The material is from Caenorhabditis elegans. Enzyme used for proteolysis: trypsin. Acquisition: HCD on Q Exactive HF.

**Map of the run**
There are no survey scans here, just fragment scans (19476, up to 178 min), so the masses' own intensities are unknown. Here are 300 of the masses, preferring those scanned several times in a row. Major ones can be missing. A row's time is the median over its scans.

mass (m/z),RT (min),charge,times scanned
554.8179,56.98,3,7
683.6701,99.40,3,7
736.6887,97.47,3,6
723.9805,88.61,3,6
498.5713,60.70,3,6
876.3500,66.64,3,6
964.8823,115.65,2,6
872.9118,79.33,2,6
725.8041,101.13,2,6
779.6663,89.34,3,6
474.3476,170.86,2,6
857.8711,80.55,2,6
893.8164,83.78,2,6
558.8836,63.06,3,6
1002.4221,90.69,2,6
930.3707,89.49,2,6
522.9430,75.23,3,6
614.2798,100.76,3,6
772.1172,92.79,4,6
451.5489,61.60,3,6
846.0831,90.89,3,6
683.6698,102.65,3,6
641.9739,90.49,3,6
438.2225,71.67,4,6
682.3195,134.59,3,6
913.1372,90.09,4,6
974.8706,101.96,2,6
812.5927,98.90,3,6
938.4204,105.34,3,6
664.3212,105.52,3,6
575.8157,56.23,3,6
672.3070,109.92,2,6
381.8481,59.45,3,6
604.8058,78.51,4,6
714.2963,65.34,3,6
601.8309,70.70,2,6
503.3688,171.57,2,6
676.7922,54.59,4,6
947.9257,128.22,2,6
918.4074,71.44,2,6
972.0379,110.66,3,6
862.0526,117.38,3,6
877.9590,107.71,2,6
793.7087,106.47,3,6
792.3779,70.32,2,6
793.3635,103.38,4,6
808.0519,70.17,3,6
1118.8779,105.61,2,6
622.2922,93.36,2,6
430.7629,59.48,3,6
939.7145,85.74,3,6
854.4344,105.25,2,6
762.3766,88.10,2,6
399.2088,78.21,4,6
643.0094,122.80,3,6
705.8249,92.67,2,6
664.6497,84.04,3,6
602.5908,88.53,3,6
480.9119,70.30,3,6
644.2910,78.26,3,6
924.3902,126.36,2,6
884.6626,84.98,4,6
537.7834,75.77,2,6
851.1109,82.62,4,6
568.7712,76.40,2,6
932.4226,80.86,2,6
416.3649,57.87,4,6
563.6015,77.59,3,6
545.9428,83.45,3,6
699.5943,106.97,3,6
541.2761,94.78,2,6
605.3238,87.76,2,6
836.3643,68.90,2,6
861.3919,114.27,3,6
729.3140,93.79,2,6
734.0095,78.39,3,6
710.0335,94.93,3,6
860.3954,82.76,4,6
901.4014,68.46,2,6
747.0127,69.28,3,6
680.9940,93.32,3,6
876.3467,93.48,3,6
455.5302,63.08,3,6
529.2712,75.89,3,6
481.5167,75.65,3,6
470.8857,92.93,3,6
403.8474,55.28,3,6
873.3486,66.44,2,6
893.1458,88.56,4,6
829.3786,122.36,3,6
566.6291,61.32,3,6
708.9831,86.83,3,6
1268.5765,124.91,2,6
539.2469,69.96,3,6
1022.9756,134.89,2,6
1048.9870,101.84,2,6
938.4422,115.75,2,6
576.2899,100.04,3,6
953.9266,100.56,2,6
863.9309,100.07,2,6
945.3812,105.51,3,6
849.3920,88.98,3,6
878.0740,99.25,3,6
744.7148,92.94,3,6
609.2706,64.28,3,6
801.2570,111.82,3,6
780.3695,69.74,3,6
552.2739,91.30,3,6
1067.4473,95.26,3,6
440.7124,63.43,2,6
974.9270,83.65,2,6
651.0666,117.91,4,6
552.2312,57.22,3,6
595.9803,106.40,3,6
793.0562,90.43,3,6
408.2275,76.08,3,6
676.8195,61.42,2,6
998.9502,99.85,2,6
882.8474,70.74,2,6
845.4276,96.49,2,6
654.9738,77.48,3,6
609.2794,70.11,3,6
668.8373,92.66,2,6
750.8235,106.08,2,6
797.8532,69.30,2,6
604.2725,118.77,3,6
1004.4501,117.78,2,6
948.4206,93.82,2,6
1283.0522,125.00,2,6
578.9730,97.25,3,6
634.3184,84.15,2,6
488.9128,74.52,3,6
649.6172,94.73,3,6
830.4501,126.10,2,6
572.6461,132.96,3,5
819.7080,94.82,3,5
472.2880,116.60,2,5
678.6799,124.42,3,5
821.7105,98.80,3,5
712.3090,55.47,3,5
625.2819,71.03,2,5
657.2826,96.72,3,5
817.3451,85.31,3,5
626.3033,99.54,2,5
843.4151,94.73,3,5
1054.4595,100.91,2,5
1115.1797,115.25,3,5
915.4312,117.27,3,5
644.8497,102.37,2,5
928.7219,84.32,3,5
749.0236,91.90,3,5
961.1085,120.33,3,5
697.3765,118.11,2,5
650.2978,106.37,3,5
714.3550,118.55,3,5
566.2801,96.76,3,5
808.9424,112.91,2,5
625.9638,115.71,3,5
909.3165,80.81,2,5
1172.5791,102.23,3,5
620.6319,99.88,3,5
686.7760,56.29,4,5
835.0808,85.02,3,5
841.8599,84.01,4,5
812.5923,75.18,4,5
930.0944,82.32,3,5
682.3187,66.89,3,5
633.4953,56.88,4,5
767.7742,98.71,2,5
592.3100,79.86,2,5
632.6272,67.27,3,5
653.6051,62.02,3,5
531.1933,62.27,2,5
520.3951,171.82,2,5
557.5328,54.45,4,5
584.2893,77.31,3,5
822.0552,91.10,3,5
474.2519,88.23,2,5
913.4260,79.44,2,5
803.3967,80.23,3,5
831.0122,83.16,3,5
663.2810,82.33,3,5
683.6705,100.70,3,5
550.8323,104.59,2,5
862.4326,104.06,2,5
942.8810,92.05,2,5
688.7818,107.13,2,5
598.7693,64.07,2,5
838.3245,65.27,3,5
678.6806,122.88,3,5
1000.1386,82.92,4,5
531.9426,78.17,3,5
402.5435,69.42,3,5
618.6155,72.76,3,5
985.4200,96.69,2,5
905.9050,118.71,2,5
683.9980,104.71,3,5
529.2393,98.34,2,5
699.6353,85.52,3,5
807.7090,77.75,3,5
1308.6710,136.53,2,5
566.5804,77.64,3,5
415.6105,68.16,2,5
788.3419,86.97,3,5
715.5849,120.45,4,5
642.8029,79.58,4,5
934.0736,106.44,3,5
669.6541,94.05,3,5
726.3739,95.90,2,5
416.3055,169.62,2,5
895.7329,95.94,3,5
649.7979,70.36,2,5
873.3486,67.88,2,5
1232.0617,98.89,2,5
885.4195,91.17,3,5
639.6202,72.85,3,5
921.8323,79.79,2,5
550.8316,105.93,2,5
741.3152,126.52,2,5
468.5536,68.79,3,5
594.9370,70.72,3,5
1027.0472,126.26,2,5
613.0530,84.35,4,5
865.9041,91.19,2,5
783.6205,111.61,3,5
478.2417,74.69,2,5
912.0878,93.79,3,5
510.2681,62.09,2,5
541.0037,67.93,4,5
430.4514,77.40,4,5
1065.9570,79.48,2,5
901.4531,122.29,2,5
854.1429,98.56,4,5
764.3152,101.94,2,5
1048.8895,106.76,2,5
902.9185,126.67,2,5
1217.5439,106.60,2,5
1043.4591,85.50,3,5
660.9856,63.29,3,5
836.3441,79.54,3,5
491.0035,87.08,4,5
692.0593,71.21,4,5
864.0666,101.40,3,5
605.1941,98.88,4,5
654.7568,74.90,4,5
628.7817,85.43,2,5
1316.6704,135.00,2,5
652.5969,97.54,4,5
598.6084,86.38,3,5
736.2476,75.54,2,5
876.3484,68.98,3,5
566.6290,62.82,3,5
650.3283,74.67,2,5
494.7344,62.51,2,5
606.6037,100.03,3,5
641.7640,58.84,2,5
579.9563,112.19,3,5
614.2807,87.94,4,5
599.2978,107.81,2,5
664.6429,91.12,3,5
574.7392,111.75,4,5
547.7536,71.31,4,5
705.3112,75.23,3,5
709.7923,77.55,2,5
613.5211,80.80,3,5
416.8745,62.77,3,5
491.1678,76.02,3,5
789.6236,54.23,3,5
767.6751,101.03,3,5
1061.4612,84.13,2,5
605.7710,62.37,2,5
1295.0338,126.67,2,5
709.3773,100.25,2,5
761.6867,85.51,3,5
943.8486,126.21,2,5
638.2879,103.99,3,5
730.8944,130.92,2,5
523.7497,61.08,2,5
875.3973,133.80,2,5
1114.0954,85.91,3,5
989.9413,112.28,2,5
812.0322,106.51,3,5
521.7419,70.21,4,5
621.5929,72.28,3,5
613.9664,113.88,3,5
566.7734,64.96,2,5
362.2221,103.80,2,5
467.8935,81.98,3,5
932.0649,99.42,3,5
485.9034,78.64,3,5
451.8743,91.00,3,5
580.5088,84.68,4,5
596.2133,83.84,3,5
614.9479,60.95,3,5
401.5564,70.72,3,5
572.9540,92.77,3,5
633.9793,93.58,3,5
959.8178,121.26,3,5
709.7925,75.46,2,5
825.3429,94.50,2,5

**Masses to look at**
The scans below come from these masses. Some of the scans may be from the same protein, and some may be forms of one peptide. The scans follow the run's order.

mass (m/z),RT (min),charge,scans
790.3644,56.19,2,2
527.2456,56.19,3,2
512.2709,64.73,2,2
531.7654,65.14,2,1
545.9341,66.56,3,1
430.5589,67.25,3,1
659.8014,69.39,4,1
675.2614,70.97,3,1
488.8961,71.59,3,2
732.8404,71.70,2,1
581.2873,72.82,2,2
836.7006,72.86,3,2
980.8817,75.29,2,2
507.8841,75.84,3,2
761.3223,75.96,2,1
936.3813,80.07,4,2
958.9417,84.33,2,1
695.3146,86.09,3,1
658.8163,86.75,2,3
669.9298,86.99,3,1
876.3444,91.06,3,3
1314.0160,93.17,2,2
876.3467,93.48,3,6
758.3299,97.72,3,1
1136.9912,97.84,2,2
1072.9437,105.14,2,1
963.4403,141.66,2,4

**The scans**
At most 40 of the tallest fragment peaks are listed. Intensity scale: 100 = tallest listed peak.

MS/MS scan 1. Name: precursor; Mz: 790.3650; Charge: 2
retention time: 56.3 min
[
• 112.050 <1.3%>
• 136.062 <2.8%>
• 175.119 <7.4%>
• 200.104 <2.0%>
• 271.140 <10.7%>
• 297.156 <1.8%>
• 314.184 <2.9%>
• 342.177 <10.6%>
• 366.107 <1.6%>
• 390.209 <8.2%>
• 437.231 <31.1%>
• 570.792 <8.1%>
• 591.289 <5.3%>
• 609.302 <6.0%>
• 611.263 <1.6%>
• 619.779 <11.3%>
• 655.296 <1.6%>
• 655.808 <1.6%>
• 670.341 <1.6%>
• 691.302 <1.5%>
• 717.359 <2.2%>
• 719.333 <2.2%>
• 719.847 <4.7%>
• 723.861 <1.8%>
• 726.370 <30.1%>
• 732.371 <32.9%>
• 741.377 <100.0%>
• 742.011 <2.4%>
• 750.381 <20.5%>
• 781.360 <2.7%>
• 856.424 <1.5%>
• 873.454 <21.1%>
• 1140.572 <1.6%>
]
Proposed peptides: {"AAGAAPST[+79.9663]PRTEGASR": "moderate, 80%", "AAGAAPS[+79.9663]TPRTEGASR": "very low, 10%"}
Same sequence; the site is what is uncertain.
Source protein: SWI/SNF Subunit INI1 DNA binding domain-containing protein (snfc-5, Q21831)
Fragment ions for the first candidate:
y1: 175.119
b3: 200.104
b4: 271.140
int GAAP: 297.156
a5: 314.184
b5: 342.177
int PST[+79.9663]: 366.107
y4: 390.209
y8^2+: 437.231
y11-H3PO4^2+: 570.792
b8-H3PO4: 609.302
y11-NH3^2+: 611.263
y11^2+: 619.779
y12^2+: 655.296
y14-H3PO4^2+: 670.341
y14^2+: 719.333
parent-H3PO4^2+: 741.377
parent-H2O^2+: 781.360
y8-NH3: 856.424
y8: 873.454
y11-H3PO4: 1140.572

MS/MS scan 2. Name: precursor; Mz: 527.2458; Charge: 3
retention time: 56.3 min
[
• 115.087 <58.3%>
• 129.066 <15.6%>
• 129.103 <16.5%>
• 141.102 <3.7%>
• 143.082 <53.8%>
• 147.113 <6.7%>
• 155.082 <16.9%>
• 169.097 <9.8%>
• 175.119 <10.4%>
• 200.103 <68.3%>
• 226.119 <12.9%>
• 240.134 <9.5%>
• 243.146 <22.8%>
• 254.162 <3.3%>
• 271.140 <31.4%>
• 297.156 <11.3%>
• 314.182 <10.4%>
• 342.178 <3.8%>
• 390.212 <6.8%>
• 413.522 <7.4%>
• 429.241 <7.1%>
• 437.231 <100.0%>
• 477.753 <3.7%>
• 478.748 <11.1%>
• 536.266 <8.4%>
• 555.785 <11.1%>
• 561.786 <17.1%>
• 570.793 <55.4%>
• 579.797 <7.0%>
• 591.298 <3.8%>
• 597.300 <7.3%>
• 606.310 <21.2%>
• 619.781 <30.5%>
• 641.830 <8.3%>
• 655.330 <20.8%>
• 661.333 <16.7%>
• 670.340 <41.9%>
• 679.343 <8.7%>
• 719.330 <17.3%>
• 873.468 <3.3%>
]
Proposed peptides: {"AAGAAPST[+79.9663]PRTEGASR": "high, 90%", "AAGAAPS[+79.9663]TPRTEGASR": "very low, 5%"}
Same sequence; the site is what is uncertain.
Source protein: SWI/SNF Subunit INI1 DNA binding domain-containing protein (snfc-5, Q21831)
Fragment ions for the first candidate:
a2: 115.087
int AG: 129.066
int AP-CO: 141.102
b2: 143.082
int AP: 169.097
y1: 175.119
b3: 200.103
int AAP: 240.134
a4: 243.146
int PR: 254.162
b4: 271.140
int GAAP: 297.156
a5: 314.182
b5: 342.178
y4: 390.212
y8^2+: 437.231
y9-H3PO4^2+: 478.748
y11-H3PO4^2+: 570.793
y12-H3PO4^2+: 606.310
y11^2+: 619.781
y13-H3PO4^2+: 641.830
y14-H3PO4^2+: 670.340
y14^2+: 719.330

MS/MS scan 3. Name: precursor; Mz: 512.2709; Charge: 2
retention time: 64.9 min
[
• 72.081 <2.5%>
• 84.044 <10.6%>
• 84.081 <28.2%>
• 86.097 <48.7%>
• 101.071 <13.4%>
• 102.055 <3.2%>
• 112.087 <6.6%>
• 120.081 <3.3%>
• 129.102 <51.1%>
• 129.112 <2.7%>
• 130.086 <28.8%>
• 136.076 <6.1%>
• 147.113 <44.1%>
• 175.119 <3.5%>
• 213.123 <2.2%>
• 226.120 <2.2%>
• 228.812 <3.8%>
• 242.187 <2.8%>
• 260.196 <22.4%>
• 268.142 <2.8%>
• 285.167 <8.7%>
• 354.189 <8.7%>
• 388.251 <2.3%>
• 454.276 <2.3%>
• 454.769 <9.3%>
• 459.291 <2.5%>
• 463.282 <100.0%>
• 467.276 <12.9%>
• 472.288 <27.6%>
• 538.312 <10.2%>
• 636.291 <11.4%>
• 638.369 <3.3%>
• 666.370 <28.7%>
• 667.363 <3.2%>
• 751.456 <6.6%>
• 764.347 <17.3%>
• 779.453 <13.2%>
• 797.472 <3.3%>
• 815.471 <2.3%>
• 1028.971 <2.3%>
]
Proposed peptides: {"RQS[+79.9663]LAQLK": "very high, 99%"}
Source protein: Stomatin-2 (sto-2, Q19958)
Fragment ions:
imm. Q-NH3: 84.044
imm. K-NH3: 84.081
imm. L/I: 86.097
imm. Q: 101.071
imm. R-NH3: 112.087
y1-H2O: 129.102
a1: 129.112
y1-NH3: 130.086
y1: 147.113
y2-H2O: 242.187
y2: 260.196
b2-NH3: 268.142
b2: 285.167
b3-H3PO4: 354.189
y3: 388.251
y4: 459.291
parent-H3PO4^2+: 463.282
b4-H3PO4: 467.276
b5-H3PO4: 538.312
b5: 636.291
b6-H3PO4: 666.370
b6: 764.347
b7-H3PO4: 779.453

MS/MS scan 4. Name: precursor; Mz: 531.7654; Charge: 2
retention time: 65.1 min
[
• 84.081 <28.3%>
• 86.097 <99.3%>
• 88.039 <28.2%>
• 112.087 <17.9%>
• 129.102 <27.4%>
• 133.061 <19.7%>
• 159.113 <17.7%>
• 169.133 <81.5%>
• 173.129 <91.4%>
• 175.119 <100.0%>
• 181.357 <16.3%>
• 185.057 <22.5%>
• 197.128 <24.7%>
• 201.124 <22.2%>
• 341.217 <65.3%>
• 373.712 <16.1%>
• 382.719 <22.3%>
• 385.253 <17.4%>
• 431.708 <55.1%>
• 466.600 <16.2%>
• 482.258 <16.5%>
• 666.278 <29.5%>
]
Proposed peptides: unidentified

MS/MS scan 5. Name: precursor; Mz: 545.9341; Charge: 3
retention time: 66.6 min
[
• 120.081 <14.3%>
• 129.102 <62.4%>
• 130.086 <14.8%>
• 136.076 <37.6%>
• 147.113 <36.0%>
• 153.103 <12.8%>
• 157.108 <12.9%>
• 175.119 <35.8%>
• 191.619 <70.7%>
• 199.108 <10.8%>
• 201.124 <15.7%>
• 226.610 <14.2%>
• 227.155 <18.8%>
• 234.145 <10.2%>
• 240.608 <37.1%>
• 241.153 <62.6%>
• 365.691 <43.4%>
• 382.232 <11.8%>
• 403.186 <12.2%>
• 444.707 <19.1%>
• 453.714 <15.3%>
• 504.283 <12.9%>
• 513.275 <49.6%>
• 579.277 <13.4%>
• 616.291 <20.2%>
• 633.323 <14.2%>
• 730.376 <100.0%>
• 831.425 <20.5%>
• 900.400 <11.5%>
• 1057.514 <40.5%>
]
Proposed peptides: {"RRS[+79.9663]VPETPEESIR": "very high, 99%"}
Source protein: Cullin-5 (cul-5, Q23639)
Fragment ions:
b2^2+: 157.108
y1: 175.119
b3-H3PO4^2+: 191.619
int TP: 199.108
int SI: 201.124
b3^2+: 240.608
b4-H3PO4^2+: 241.153
y6^2+: 365.691
b3-H3PO4: 382.232
b6^2+: 403.186
b7-H2O^2+: 444.707
b7^2+: 453.714
y4: 504.283
parent-H3PO4^3+: 513.275
b4: 579.277
y5-NH3: 616.291
y5: 633.323
y6: 730.376
y7: 831.425
y9: 1057.514

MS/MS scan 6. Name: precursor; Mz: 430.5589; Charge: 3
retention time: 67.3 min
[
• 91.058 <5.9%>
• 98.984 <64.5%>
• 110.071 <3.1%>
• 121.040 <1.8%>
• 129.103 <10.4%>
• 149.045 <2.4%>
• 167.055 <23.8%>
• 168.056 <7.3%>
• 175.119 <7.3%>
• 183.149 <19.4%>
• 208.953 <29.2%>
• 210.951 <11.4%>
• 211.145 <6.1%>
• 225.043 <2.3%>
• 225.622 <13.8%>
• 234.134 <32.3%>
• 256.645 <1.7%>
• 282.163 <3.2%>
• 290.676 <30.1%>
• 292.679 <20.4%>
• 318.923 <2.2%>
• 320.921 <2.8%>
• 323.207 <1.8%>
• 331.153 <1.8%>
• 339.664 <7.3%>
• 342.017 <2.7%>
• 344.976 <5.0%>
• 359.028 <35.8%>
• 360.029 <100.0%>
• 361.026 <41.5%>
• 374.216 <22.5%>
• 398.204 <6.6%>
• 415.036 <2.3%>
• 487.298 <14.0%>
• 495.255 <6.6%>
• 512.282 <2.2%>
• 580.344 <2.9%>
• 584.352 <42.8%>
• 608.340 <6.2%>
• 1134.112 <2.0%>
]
Proposed peptides: {"KEAS[+79.9663]PIPIAQR": "very high, 99%"}
Source protein: RRM domain-containing protein (rbm-25, H2L2D0)
Fragment ions:
y1: 175.119
y5^2+: 292.679
y3: 374.216
b4-H3PO4: 398.204
y4: 487.298
b5-H3PO4: 495.255
y5: 584.352
b6-H3PO4: 608.340

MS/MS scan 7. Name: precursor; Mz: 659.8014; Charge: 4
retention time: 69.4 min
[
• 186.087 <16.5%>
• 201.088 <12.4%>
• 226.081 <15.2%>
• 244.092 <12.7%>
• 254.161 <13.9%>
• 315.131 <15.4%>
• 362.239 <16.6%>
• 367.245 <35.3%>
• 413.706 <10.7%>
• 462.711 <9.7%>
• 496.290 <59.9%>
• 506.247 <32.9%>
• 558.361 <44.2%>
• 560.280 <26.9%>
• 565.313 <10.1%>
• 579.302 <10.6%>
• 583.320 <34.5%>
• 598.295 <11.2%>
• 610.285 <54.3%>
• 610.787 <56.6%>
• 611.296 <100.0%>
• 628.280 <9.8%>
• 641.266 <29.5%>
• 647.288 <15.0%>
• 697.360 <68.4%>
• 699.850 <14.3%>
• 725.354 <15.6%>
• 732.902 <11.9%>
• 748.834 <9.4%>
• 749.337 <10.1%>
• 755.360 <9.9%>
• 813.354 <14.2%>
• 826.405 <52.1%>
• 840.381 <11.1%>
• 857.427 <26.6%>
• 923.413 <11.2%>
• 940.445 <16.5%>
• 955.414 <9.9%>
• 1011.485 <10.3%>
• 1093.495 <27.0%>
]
Proposed peptides: {"RPLESNENAENAENLDDS[+79.9663]PVSKK": "very high, 99%"}
Source protein: DZF domain-containing protein (zfr-1, E9RKC7)
Fragment ions:
int NA: 186.087
int AE: 201.088
int NE-H2O: 226.081
int NE: 244.092
b2: 254.161
int ENA: 315.131
y3: 362.239
b3: 367.245
b7^2+: 413.706
b4: 496.290
b9^2+: 506.247
y5: 558.361
b5-H2O: 565.313
b5: 583.320
b6: 697.360
y13-H3PO4^2+: 699.850
y6: 725.354
y13^2+: 748.834
y13^2+ iso1: 749.337
y14^2+: 813.354
b7: 826.405
y7: 840.381
y8-H3PO4: 857.427
b8-NH3: 923.413
b8: 940.445
y8: 955.414
b9: 1011.485

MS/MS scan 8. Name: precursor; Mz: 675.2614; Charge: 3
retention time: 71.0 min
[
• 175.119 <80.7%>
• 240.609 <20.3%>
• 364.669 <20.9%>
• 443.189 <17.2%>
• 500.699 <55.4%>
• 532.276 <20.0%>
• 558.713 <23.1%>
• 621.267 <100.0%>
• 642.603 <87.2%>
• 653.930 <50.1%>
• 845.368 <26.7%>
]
Proposed peptides: {"RRS[+79.9663]EFEDDM[+15.9949]DDELDR": "high, 90%"}
Source protein: E2F-associated phosphoprotein (CELE_F48E8.2, Q09395)
Fragment ions:
y1: 175.119
b3^2+: 240.609
b6^2+: 443.189
b7^2+: 500.699
y4: 532.276
parent-H3PO4^3+: 642.603
parent-CH4SO^3+: 653.930
y7-CH4SO: 845.368

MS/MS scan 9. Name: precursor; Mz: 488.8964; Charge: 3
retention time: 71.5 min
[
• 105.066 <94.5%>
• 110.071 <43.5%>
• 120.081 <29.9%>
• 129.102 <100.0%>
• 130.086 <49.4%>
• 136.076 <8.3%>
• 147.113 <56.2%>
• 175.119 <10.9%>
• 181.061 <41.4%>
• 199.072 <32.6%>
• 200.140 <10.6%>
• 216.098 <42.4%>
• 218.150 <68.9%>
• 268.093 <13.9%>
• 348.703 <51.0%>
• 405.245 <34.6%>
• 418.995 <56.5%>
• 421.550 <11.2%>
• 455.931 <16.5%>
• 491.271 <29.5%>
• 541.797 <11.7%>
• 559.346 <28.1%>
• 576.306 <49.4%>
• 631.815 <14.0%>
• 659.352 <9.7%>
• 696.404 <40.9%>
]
Proposed peptides: {"SQS[+79.9663]TGDIHEVIAK": "high, 90%", "SQST[+79.9663]GDIHEVIAK": "very low, 10%"}
Same sequence; the site is what is uncertain.
Source protein: RICTOR_N domain-containing protein (rict-1, G5EFN2)
Fragment ions for the first candidate:
imm. H: 110.071
y1-H2O: 129.102
y1-NH3: 130.086
y1: 147.113
b2-NH3: 199.072
y2-H2O: 200.140
b2: 216.098
y2: 218.150
y6^2+: 348.703
y7^2+: 405.245
y9^2+: 491.271
y10^2+: 541.797
y5: 559.346
y11-H3PO4^2+: 576.306
y6: 696.404

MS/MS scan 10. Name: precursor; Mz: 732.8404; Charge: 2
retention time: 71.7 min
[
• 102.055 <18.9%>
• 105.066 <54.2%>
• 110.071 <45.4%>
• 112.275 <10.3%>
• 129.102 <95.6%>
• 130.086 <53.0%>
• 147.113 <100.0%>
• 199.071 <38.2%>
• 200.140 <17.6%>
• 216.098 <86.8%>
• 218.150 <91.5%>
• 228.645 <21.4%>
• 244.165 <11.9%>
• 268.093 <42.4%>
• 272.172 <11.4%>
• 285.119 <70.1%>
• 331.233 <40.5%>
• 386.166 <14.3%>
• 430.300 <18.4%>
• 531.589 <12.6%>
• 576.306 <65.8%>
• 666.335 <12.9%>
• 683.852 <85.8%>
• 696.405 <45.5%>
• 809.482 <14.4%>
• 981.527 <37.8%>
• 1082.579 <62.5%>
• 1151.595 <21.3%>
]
The same neutral mass as scan 9, at another charge and at about the same time. The peaks in common include that scan's b2, y1, y2 and y6.
Proposed peptides: {"SQS[+79.9663]TGDIHEVIAK": "very high, 98%"}
Source protein: RICTOR_N domain-containing protein (rict-1, G5EFN2)
Fragment ions:
imm. E: 102.055
imm. H: 110.071
y1-H2O: 129.102
y1-NH3: 130.086
y1: 147.113
b2-NH3: 199.071
y2-H2O: 200.140
b2: 216.098
y2: 218.150
b3-H3PO4: 285.119
y3: 331.233
b4-H3PO4: 386.166
y4: 430.300
y11-H3PO4^2+: 576.306
parent-H3PO4^2+: 683.852
y6: 696.405
y7: 809.482
y9: 981.527
y10: 1082.579
y11-H3PO4: 1151.595

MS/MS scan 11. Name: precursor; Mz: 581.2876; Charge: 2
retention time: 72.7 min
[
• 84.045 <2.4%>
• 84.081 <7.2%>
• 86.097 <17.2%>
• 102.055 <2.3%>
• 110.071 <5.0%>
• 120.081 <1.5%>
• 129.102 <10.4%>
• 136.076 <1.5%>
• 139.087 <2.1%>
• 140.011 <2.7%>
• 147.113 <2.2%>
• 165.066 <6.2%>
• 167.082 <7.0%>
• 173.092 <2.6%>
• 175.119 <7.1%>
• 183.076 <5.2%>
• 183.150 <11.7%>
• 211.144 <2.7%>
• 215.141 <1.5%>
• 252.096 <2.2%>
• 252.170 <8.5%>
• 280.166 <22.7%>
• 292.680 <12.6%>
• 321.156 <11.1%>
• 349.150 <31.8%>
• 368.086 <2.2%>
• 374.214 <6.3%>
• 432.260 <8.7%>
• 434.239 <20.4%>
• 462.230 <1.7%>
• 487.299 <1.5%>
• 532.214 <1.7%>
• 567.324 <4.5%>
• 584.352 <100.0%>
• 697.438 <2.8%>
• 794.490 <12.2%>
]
Against scan 6, the neutral mass is about 128.09 Da lighter. Shared peaks include scan 6's y1, y3, y4, y5 and y5^2+.
Proposed peptides: {"EAS[+79.9663]PIPIAQR": "very high, 99%"}
Source protein: RRM domain-containing protein (rbm-25, H2L2D0)
Fragment ions:
imm. E-H2O: 84.045
imm. L/I: 86.097
a1: 102.055
a2: 173.092
y1: 175.119
b2-H2O: 183.076
int PI-CO: 183.150
int PI: 211.144
y5^2+: 292.680
b3: 368.086
y3: 374.214
y8-H3PO4^2+: 432.260
y4: 487.299
y5-NH3: 567.324
y5: 584.352
y6: 697.438
y7: 794.490

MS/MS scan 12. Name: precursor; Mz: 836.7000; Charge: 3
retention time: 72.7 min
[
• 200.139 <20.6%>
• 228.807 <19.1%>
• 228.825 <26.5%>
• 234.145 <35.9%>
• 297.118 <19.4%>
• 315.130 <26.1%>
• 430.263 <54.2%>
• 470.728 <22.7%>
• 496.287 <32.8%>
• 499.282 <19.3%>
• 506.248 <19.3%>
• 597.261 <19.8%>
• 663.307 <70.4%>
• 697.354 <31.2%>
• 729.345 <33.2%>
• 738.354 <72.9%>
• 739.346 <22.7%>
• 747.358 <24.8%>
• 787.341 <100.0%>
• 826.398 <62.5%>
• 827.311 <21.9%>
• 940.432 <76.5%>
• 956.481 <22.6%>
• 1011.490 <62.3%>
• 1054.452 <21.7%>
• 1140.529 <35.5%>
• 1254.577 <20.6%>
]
Compared with scan 7, the neutral mass is about 128.10 Da lighter. Shared peaks include that scan's b4, b6, b7, b8, b9 and b9^2+. Moved by the same mass: scan 7's y3 to 234.145 (y2 here), y5 to 430.263 (y4 here), y6 to 597.261 (y5 here), y8 to 827.311 (y7 here).
Proposed peptides: {"RPLESNENAENAENLDDS[+79.9663]PVSK": "very high, 99%"}
Source protein: DZF domain-containing protein (zfr-1, E9RKC7)
Fragment ions:
y2: 234.145
int ENA-H2O: 297.118
int ENA: 315.130
y4: 430.263
b8^2+: 470.728
b4: 496.287
y5-H3PO4: 499.282
b9^2+: 506.248
y5: 597.261
b12^2+: 663.307
b6: 697.354
y7-H3PO4: 729.345
b7: 826.398
y7: 827.311
b8: 940.432
y9-H3PO4: 956.481
b9: 1011.490
y9: 1054.452
b10: 1140.529
b11: 1254.577

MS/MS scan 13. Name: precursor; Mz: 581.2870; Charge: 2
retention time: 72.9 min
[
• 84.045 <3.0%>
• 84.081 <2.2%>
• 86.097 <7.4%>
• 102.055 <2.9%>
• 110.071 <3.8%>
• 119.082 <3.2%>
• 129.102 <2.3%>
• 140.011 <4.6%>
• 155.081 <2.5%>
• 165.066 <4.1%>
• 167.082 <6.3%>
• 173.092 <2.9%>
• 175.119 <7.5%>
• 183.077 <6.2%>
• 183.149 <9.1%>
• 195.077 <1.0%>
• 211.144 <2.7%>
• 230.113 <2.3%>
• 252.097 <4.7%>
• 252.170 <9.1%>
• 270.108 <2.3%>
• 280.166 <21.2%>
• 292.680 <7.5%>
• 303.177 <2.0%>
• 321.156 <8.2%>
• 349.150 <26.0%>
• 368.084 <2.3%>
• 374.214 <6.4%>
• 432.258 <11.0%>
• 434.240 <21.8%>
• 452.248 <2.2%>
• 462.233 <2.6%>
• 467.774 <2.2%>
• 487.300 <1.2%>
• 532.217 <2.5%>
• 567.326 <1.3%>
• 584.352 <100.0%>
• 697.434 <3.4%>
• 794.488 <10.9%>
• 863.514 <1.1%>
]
The same precursor as scan 11 and at about the same time. Recurring here: that scan's b3, y1, y3, y4, y5, y5^2+, y6 and y7.
Proposed peptides: {"EAS[+79.9663]PIPIAQR": "very high, 99%"}
Source protein: RRM domain-containing protein (rbm-25, H2L2D0)
Fragment ions:
imm. E-H2O: 84.045
imm. L/I: 86.097
a1: 102.055
a2: 173.092
y1: 175.119
b2-H2O: 183.077
int PI-CO: 183.149
int PI: 211.144
b3-H3PO4: 270.108
y5^2+: 292.680
y2: 303.177
b3: 368.084
y3: 374.214
y8-H3PO4^2+: 432.258
y9-H3PO4^2+: 467.774
y4: 487.300
y5-NH3: 567.326
y5: 584.352
y6: 697.434
y7: 794.488
y8-H3PO4: 863.514

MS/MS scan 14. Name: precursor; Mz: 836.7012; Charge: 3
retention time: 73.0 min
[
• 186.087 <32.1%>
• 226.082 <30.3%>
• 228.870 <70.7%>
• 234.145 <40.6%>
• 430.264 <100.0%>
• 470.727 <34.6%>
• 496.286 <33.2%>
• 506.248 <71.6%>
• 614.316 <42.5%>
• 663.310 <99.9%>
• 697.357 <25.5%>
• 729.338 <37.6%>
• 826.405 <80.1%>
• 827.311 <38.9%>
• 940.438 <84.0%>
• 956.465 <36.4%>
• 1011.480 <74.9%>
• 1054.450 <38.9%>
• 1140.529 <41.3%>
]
Same precursor as scan 12 and at about the same time. Shared peaks include scan 12's b9, b9^2+, b10, b12^2+, y2, y4, y7 and y9.
Proposed peptides: {"RPLESNENAENAENLDDS[+79.9663]PVSK": "very high, 99%"}
Source protein: DZF domain-containing protein (zfr-1, E9RKC7)
Fragment ions:
int NA: 186.087
y2: 234.145
y4: 430.264
b8^2+: 470.727
b4: 496.286
b9^2+: 506.248
y6-H3PO4: 614.316
b12^2+: 663.310
b6: 697.357
y7-H3PO4: 729.338
b7: 826.405
y7: 827.311
b8: 940.438
y9-H3PO4: 956.465
b9: 1011.480
y9: 1054.450
b10: 1140.529

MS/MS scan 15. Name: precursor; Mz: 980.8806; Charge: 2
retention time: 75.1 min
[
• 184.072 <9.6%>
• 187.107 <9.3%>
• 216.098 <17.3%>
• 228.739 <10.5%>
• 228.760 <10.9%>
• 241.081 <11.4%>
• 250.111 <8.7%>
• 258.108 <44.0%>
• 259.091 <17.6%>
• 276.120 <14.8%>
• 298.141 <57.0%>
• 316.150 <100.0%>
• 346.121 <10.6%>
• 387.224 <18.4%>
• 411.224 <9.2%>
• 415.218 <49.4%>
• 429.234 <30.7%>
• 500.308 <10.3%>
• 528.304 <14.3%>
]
Proposed peptides: {"VSEVIQTEEDS[+79.9663]ADDSQE": "low, 50%", "VSEVIQT[+79.9663]EEDSADDSQE": "very low, 25%", "VSEVIQTEEDSADDS[+79.9663]QE": "very low, 10%"}
Same sequence; the site is what is uncertain.
Source protein: Membrane magnesium transporter (emc-5, E1B6R8)
Fragment ions for the first candidate:
b2: 187.107
int SQ: 216.098
y2-H2O: 258.108
y2-NH3: 259.091
y2: 276.120
b3-H2O: 298.141
b3: 316.150
y3-NH3: 346.121
a4: 387.224
b4: 415.218
int SEVI: 429.234
a5: 500.308
b5: 528.304

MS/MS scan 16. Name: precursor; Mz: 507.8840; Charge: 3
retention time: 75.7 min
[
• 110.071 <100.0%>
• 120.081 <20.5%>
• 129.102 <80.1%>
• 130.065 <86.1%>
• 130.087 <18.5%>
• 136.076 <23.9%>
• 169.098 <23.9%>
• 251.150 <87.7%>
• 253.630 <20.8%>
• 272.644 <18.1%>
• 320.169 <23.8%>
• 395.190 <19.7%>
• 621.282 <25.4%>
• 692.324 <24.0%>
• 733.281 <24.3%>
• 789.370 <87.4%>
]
Proposed peptides: {"HLS[+79.9663]WEPANESGSK": "very high, 99%"}
Source protein: Palmitoyltransferase (dhhc-10, Q21161)
Fragment ions:
imm. H: 110.071
y1-H2O: 129.102
y1-NH3: 130.087
int PA: 169.098
b2: 251.150
b4-H3PO4^2+: 253.630
b3-H3PO4: 320.169
y8^2+: 395.190
y6: 621.282
y7: 692.324
y8: 789.370

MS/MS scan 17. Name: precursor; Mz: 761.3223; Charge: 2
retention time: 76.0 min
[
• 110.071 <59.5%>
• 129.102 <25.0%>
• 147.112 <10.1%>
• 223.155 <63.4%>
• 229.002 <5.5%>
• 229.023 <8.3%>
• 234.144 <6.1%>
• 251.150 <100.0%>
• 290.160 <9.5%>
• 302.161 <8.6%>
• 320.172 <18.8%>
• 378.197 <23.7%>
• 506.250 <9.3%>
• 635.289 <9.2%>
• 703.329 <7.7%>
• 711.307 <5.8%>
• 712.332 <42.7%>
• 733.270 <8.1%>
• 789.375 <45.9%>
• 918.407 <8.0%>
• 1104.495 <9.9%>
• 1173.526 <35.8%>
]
Proposed peptides: {"HLS[+79.9663]WEPANESGSK": "very high, 99%"}
Source protein: Palmitoyltransferase (dhhc-10, Q21161)
Fragment ions:
imm. H: 110.071
y1-H2O: 129.102
y1: 147.112
a2: 223.155
y2: 234.144
b2: 251.150
b3-H3PO4: 320.172
y4: 378.197
b4-H3PO4: 506.250
b5-H3PO4: 635.289
parent-H3PO4^2+: 712.332
b5: 733.270
y8: 789.375
y9: 918.407
y10: 1104.495
y11-H3PO4: 1173.526

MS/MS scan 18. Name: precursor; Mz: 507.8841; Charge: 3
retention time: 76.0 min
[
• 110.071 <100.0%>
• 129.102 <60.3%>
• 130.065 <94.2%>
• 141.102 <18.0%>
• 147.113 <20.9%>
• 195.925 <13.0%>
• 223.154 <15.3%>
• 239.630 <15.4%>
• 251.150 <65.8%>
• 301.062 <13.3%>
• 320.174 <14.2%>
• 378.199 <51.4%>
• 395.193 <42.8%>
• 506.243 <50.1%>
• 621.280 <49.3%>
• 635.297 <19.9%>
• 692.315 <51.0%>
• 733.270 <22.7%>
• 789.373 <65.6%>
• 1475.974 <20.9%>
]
The same precursor as scan 16 and at about the same time. Shared peaks include scan 16's b2, y6, y7, y8 and y8^2+.
Proposed peptides: {"HLS[+79.9663]WEPANESGSK": "very high, 99%"}
Source protein: Palmitoyltransferase (dhhc-10, Q21161)
Fragment ions:
imm. H: 110.071
y1-H2O: 129.102
y1: 147.113
a2: 223.154
b2: 251.150
b3-H3PO4: 320.174
y4: 378.199
y8^2+: 395.193
y6: 621.280
b5-H3PO4: 635.297
y7: 692.315
b5: 733.270
y8: 789.373

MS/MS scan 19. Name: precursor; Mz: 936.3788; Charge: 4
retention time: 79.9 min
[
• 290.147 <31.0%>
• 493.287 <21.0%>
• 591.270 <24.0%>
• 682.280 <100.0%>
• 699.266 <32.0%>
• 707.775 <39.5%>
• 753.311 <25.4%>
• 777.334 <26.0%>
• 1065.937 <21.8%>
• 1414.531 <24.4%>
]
Proposed peptides: {"GVPRT[+79.9663]PPYENEHEHQDYQAPDDYNQGGYDDR": "low, 55%"}
Source protein: BED-type domain-containing protein (znf-207, Q9U3S8), if the peptide is right
Fragment ions:
y2: 290.147
b5-H3PO4: 493.287
b5: 591.270
y6: 682.280
y12-NH3^2+: 699.266
y12^2+: 707.775
b18^3+: 753.311
y12: 1414.531

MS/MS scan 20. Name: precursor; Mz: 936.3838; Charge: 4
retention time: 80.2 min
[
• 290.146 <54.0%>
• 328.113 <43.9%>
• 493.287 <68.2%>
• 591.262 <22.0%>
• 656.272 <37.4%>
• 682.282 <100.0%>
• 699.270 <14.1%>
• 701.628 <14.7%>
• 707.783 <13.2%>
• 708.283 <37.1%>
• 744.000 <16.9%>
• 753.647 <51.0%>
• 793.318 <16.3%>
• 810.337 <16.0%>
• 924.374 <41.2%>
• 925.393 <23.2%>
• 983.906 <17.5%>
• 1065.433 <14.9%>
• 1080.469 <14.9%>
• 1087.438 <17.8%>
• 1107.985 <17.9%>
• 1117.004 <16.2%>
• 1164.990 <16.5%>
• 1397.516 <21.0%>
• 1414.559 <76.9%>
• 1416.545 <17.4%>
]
Proposed peptides: {"GVPRT[+79.9663]PPYENEHEHQDYQAPDDYNQGGYDDR": "high, 90%"}
Source protein: BED-type domain-containing protein (znf-207, Q9U3S8)
Fragment ions:
y2: 290.146
int PDD: 328.113
b5-H3PO4: 493.287
b5: 591.262
b16^3+: 656.272
y6: 682.282
y12-NH3^2+: 699.270
y12^2+: 707.783
y7-NH3: 793.318
y7: 810.337
y8: 924.374
b16^2+: 983.906
b17^2+: 1065.433
b18-H3PO4^2+: 1080.469
y9: 1087.438
b19^2+: 1164.990
y12-NH3: 1397.516
y12: 1414.559

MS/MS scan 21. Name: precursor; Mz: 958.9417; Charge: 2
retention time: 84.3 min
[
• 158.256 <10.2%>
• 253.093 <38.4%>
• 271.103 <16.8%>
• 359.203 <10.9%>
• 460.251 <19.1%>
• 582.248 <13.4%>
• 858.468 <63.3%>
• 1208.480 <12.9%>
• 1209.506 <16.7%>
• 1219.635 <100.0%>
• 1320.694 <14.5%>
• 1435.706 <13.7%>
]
Proposed peptides: {"NS[+79.9663]SIDTPYTPTTVTPSR": "low, 45%", "NSS[+79.9663]IDTPYTPTTVTPSR": "low, 40%"}
Same sequence; the site is what is uncertain.
Source protein: JmjC domain-containing histone demethylation protein 1 (jhdm-1, Q95Q98)
Fragment ions for the first candidate:
b3-H3PO4: 271.103
y3: 359.203
y4: 460.251
y8: 858.468
y11: 1219.635
y13: 1435.706

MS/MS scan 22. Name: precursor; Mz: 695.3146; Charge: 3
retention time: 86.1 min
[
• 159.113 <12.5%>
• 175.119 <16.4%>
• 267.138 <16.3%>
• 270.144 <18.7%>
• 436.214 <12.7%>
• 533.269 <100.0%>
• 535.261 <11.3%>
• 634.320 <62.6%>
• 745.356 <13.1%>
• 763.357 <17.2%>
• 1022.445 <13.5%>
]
Proposed peptides: {"AKYEAIS[+79.9663]VDTYETPSSSR": "low, 60%", "AKYEAISVDT[+79.9663]YETPSSSR": "very low, 20%"}
Same sequence; the site is what is uncertain.
Source protein: JmjC domain-containing histone demethylation protein 1 (jhdm-1, Q95Q98)
Fragment ions for the first candidate:
y1: 175.119
y5^2+: 267.138
y4: 436.214
y5: 533.269
y6: 634.320
y7-H2O: 745.356
y7: 763.357

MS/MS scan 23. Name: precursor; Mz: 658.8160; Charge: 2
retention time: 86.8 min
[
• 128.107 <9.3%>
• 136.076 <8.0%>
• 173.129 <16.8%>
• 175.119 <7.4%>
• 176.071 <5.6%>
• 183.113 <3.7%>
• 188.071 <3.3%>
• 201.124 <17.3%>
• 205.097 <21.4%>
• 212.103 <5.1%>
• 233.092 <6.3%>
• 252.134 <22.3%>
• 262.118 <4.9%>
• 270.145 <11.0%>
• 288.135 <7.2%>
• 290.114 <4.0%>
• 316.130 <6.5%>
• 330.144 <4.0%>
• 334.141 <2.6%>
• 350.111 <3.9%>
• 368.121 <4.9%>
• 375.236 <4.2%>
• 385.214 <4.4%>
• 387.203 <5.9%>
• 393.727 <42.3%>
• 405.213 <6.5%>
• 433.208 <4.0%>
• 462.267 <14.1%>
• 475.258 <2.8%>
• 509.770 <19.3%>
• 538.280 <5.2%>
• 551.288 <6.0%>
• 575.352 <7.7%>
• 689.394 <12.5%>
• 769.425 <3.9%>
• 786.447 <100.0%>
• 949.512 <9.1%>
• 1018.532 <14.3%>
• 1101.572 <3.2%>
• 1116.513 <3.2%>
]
Proposed peptides: {"VTS[+79.9663]YPNLSTVR": "very high, 99%"}
Source protein: Uncharacterized protein (tag-18, Q22508)
Fragment ions:
imm. Y: 136.076
a2: 173.129
y1: 175.119
b2-H2O: 183.113
b2: 201.124
int PN: 212.103
b3-H3PO4: 270.145
b3-H2O: 350.111
b3: 368.121
y3: 375.236
y7-NH3^2+: 385.214
y7^2+: 393.727
b4-H3PO4: 433.208
y4: 462.267
y8^2+: 475.258
y9-H3PO4^2+: 509.770
y5: 575.352
y6: 689.394
y7-NH3: 769.425
y7: 786.447
y8: 949.512
y9-H3PO4: 1018.532
y9: 1116.513

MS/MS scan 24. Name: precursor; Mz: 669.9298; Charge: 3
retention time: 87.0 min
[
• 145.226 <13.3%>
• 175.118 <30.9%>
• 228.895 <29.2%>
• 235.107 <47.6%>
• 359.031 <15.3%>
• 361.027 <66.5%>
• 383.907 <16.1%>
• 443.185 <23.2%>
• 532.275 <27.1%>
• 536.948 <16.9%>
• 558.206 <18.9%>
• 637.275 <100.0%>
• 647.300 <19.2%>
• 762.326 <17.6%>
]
Against scan 8, the neutral mass is about 15.99 Da lighter. Shared peaks include scan 8's b6^2+, y1 and y4.
Proposed peptides: {"RRS[+79.9663]EFEDDMDDELDR": "high, 90%"}
Source protein: E2F-associated phosphoprotein (CELE_F48E8.2, Q09395)
Fragment ions:
y1: 175.118
b6^2+: 443.185
y4: 532.275
b8^2+: 558.206
parent-H3PO4^3+: 637.275
y5: 647.300
y6: 762.326

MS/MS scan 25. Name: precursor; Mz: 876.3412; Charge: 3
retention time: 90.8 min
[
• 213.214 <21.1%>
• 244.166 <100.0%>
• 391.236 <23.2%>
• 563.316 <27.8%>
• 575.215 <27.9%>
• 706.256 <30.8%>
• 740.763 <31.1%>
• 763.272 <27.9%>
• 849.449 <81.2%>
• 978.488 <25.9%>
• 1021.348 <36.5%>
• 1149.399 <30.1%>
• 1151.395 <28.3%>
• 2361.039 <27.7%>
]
Proposed peptides: {"[+42.0106]-SEDHHDEEQFDS[+79.9663]AESGAAATFPK": "high, 90%"}
Source protein: Eukaryotic translation initiation factor 5A-1 (iff-1, P34563)
Fragment ions:
y2: 244.166
y3: 391.236
y5: 563.316
b9^2+: 575.215
b11^2+: 706.256
b12-H3PO4^2+: 740.763
b6: 763.272
y9: 849.449
y10: 978.488
b8: 1021.348
b9: 1149.399

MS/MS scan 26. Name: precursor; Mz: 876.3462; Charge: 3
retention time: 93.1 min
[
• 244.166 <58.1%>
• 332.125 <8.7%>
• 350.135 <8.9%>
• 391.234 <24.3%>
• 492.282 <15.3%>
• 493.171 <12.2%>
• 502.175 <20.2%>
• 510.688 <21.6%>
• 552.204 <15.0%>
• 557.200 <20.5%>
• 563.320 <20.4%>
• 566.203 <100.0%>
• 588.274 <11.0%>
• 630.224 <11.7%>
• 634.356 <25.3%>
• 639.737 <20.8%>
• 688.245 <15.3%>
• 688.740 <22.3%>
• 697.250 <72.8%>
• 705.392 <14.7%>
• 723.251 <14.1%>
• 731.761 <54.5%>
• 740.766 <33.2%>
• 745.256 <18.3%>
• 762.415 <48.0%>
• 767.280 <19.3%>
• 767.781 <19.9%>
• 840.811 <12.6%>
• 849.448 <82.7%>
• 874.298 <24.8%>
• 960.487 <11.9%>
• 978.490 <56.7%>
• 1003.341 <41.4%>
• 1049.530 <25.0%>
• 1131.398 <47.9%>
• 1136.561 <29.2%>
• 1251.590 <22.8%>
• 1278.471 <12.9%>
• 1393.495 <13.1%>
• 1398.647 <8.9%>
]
The same precursor as scan 25, but 2 min later. A modification may sit on another residue here, which would move the fragments between the two sites. The peaks in common include scan 25's y2, y3, y5, y9 and y10.
Proposed peptides: {"[+42.0106]-S[+79.9663]EDHHDEEQFDSAESGAAATFPK": "very high, 99%"}
Source protein: Eukaryotic translation initiation factor 5A-1 (iff-1, P34563)
Fragment ions:
y2: 244.166
int FDS-H2O: 332.125
int FDS: 350.135
y3: 391.234
y4: 492.282
b4-H3PO4: 493.171
b8-H3PO4^2+: 502.175
y5: 563.320
b9-H3PO4^2+: 566.203
b5-H3PO4: 630.224
y6: 634.356
b10-H3PO4^2+: 639.737
b11-H3PO4^2+: 697.250
y7: 705.392
b12-H3PO4^2+: 740.766
b6-H3PO4: 745.256
y8: 762.415
b14-H3PO4^2+: 840.811
y9: 849.448
b7-H3PO4: 874.298
y10-H2O: 960.487
y10: 978.490
b8-H3PO4: 1003.341
y11: 1049.530
b9-H3PO4: 1131.398
y12: 1136.561
y13: 1251.590
b10-H3PO4: 1278.471
b11-H3PO4: 1393.495
y14: 1398.647

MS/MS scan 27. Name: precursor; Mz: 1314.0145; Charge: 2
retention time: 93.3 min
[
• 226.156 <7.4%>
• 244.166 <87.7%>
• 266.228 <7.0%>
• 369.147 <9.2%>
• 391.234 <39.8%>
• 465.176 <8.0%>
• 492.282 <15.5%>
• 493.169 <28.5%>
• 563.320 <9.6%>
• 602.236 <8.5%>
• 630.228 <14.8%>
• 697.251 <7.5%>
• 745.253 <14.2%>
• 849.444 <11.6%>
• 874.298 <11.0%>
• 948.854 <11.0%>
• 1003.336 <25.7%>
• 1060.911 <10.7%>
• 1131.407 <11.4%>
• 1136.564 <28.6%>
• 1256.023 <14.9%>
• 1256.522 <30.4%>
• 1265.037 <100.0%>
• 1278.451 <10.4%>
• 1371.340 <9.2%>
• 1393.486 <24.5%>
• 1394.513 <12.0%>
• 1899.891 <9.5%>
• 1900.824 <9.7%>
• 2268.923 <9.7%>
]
The same neutral mass as scan 26, in a different charge state and at about the same time. The peaks in common include that scan's y2, y3, y4, y5, y9 and y12.
Proposed peptides: {"[+42.0106]-S[+79.9663]EDHHDEEQFDSAESGAAATFPK": "very high, 99%"}
Source protein: Eukaryotic translation initiation factor 5A-1 (iff-1, P34563)
Fragment ions:
y2-H2O: 226.156
y2: 244.166
y3: 391.234
y4: 492.282
b4-H3PO4: 493.169
y5: 563.320
b5-H3PO4: 630.228
b11-H3PO4^2+: 697.251
b6-H3PO4: 745.253
y9: 849.444
b7-H3PO4: 874.298
b8-H3PO4: 1003.336
b9-H3PO4: 1131.407
y12: 1136.564
parent-H3PO4^2+: 1265.037
b11-H3PO4: 1393.486

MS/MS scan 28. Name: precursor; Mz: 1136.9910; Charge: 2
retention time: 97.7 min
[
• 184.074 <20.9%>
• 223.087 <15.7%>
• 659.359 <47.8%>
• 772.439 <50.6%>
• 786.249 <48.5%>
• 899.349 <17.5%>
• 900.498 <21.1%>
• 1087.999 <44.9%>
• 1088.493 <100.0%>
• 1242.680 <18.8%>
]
Proposed peptides: {"[+42.0106]-AS[+79.9663]DDEEDFTQLQINQNRK": "high, 90%"}
Source protein: RNA helicase (CELE_Y94H6A.5, Q688Z3)
Fragment ions:
y5: 659.359
y6: 772.439
b7-H3PO4: 786.249
y7: 900.498
parent-H3PO4^2+: 1087.999
parent-H3PO4^2+ iso1: 1088.493
y10: 1242.680

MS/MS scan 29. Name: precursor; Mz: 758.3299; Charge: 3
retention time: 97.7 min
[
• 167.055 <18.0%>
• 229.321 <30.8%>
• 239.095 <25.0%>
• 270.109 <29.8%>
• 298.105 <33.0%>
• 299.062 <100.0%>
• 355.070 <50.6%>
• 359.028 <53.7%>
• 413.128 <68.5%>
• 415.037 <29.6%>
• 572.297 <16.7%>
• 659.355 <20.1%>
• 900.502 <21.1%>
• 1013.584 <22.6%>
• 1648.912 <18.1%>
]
Proposed peptides: {"[+42.0106]-AS[+79.9663]DDEEDFTQLQINQNRK": "high, 90%"}
Source protein: RNA helicase (CELE_Y94H6A.5, Q688Z3)
Fragment ions:
b3-H3PO4: 298.105
b4-H3PO4: 413.128
y5: 659.355
y7: 900.502
y8: 1013.584

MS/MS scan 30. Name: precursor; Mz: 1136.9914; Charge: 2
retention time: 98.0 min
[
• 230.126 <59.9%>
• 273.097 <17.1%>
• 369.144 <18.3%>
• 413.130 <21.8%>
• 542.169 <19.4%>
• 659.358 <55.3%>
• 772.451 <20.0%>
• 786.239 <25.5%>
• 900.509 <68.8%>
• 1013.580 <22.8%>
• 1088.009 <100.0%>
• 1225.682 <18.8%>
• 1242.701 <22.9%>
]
The same neutral mass as scan 29, at another charge and at about the same time. Recurring here: that scan's y5, y7 and y8.
Proposed peptides: {"[+42.0106]-AS[+79.9663]DDEEDFTQLQINQNRK": "high, 90%"}
Source protein: RNA helicase (CELE_Y94H6A.5, Q688Z3)
Fragment ions:
b4-H3PO4: 413.130
b5-H3PO4: 542.169
y5: 659.358
y6: 772.451
b7-H3PO4: 786.239
y7: 900.509
y8: 1013.580
parent-H3PO4^2+: 1088.009
y10-NH3: 1225.682
y10: 1242.701

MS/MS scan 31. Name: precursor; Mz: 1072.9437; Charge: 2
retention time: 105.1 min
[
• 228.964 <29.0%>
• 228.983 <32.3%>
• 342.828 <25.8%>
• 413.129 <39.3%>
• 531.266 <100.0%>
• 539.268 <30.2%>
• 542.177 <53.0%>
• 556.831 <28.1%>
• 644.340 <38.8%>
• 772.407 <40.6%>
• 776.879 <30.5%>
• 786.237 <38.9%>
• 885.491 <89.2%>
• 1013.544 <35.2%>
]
Compared with scan 28, this peptide measures about 128.09 Da lighter. Moved by the same mass: scan 28's y5 to 531.266 (y4 here), y6 to 644.340 (y5 here), y7 to 772.407 (y6 here).
Proposed peptides: {"[+42.0106]-AS[+79.9663]DDEEDFTQLQINQNR": "very high, 99%"}
Source protein: RNA helicase (CELE_Y94H6A.5, Q688Z3)
Fragment ions:
b4-H3PO4: 413.129
y4: 531.266
b5-H3PO4: 542.177
y5: 644.340
y6: 772.407
b7-H3PO4: 786.237
y7: 885.491
y8: 1013.544

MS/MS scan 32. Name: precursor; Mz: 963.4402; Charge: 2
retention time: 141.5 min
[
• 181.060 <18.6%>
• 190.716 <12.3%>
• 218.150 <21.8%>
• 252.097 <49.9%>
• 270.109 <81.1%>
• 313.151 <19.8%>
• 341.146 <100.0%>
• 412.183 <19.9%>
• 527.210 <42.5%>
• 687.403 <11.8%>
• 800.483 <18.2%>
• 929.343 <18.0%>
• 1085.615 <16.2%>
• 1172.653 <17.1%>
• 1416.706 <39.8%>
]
Proposed peptides: {"[+42.0106]-S[+79.9663]SAAADESDAVLENLIAK": "low, 55%", "[+42.0106]-SS[+79.9663]AAADESDAVLENLIAK": "low, 40%"}
Same sequence; the site is what is uncertain.
Source protein: Glutamate decarboxylase 1 (unc-25, G5EDB7)
Fragment ions for the first candidate:
y2: 218.150
b3-H3PO4: 270.109
b4-H3PO4: 341.146
b5-H3PO4: 412.183
b6-H3PO4: 527.210
y6: 687.403
y7: 800.483
b10-H3PO4: 929.343
y10: 1085.615
y11: 1172.653
y13: 1416.706

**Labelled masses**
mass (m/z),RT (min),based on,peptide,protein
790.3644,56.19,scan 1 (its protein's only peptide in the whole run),AAGAAPST[+79.9663]PRTEGASR (site uncertain),snfc-5 (rests on one peptide)
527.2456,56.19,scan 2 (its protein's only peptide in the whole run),AAGAAPST[+79.9663]PRTEGASR (site uncertain),snfc-5 (rests on one peptide)
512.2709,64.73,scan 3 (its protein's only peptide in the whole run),RQS[+79.9663]LAQLK,sto-2 (rests on one peptide)
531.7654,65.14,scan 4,unassigned,-
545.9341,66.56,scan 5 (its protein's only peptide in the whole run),RRS[+79.9663]VPETPEESIR,cul-5 (rests on one peptide)
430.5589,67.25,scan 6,KEAS[+79.9663]PIPIAQR,rbm-25
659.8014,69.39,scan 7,RPLESNENAENAENLDDS[+79.9663]PVSKK,zfr-1
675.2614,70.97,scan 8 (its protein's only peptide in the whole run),RRS[+79.9663]EFEDDM[+15.9949]DDELDR,E2F-associated phosphoprotein (Q09395) (rests on one peptide)
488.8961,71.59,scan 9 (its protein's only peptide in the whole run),SQS[+79.9663]TGDIHEVIAK (site uncertain),rict-1 (rests on one peptide)
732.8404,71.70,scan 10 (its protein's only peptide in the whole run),SQS[+79.9663]TGDIHEVIAK,rict-1 (rests on one peptide)
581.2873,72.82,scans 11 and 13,EAS[+79.9663]PIPIAQR,rbm-25
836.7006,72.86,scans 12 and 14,RPLESNENAENAENLDDS[+79.9663]PVSK,zfr-1
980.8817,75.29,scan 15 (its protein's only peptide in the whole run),VSEVIQTEEDS[+79.9663]ADDSQE (site uncertain),emc-5 (rests on one peptide)
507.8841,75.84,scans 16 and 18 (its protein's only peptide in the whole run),HLS[+79.9663]WEPANESGSK,dhhc-10 (rests on one peptide)
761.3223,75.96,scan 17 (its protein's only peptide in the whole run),HLS[+79.9663]WEPANESGSK,dhhc-10 (rests on one peptide)
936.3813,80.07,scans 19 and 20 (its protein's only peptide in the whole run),GVPRT[+79.9663]PPYENEHEHQDYQAPDDYNQGGYDDR,znf-207 (rests on one peptide)
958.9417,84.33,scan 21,NS[+79.9663]SIDTPYTPTTVTPSR (site uncertain),jhdm-1
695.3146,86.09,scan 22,AKYEAIS[+79.9663]VDTYETPSSSR (site uncertain),jhdm-1
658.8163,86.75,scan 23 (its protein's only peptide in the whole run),VTS[+79.9663]YPNLSTVR,tag-18 (rests on one peptide)
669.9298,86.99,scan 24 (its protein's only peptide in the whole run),RRS[+79.9663]EFEDDMDDELDR,E2F-associated phosphoprotein (Q09395) (rests on one peptide)
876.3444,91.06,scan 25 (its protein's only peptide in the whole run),[+42.0106]-SEDHHDEEQFDS[+79.9663]AESGAAATFPK,iff-1 (rests on one peptide)
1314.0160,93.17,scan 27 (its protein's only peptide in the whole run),[+42.0106]-S[+79.9663]EDHHDEEQFDSAESGAAATFPK,iff-1 (rests on one peptide)
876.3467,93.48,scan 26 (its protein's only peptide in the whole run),[+42.0106]-S[+79.9663]EDHHDEEQFDSAESGAAATFPK,iff-1 (rests on one peptide)
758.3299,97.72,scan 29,[+42.0106]-AS[+79.9663]DDEEDFTQLQINQNRK,RNA helicase (Q688Z3)
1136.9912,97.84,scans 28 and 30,[+42.0106]-AS[+79.9663]DDEEDFTQLQINQNRK,RNA helicase (Q688Z3)
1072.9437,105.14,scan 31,[+42.0106]-AS[+79.9663]DDEEDFTQLQINQNR,RNA helicase (Q688Z3)
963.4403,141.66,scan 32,[+42.0106]-S[+79.9663]SAAADESDAVLENLIAK (site uncertain),unc-25

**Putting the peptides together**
- Scans 6, 11 and 13: 2 peptides of RRM domain-containing protein (rbm-25, H2L2D0). These scans cover residues 550-560 of its 707 residues.
- Scans 7, 12 and 14: 2 peptides of DZF domain-containing protein (zfr-1, E9RKC7). These scans cover residues 732-754 of its 764 residues.
- Scans 21 and 22: 2 peptides of JmjC domain-containing histone demethylation protein 1 (jhdm-1, Q95Q98). These scans cover residues 840-857 and 962-978 of its 1076 residues.
- Scans 28, 29, 30 and 31: 2 peptides of RNA helicase (CELE_Y94H6A.5, Q688Z3). These scans cover residues 2-19 of its 825 residues.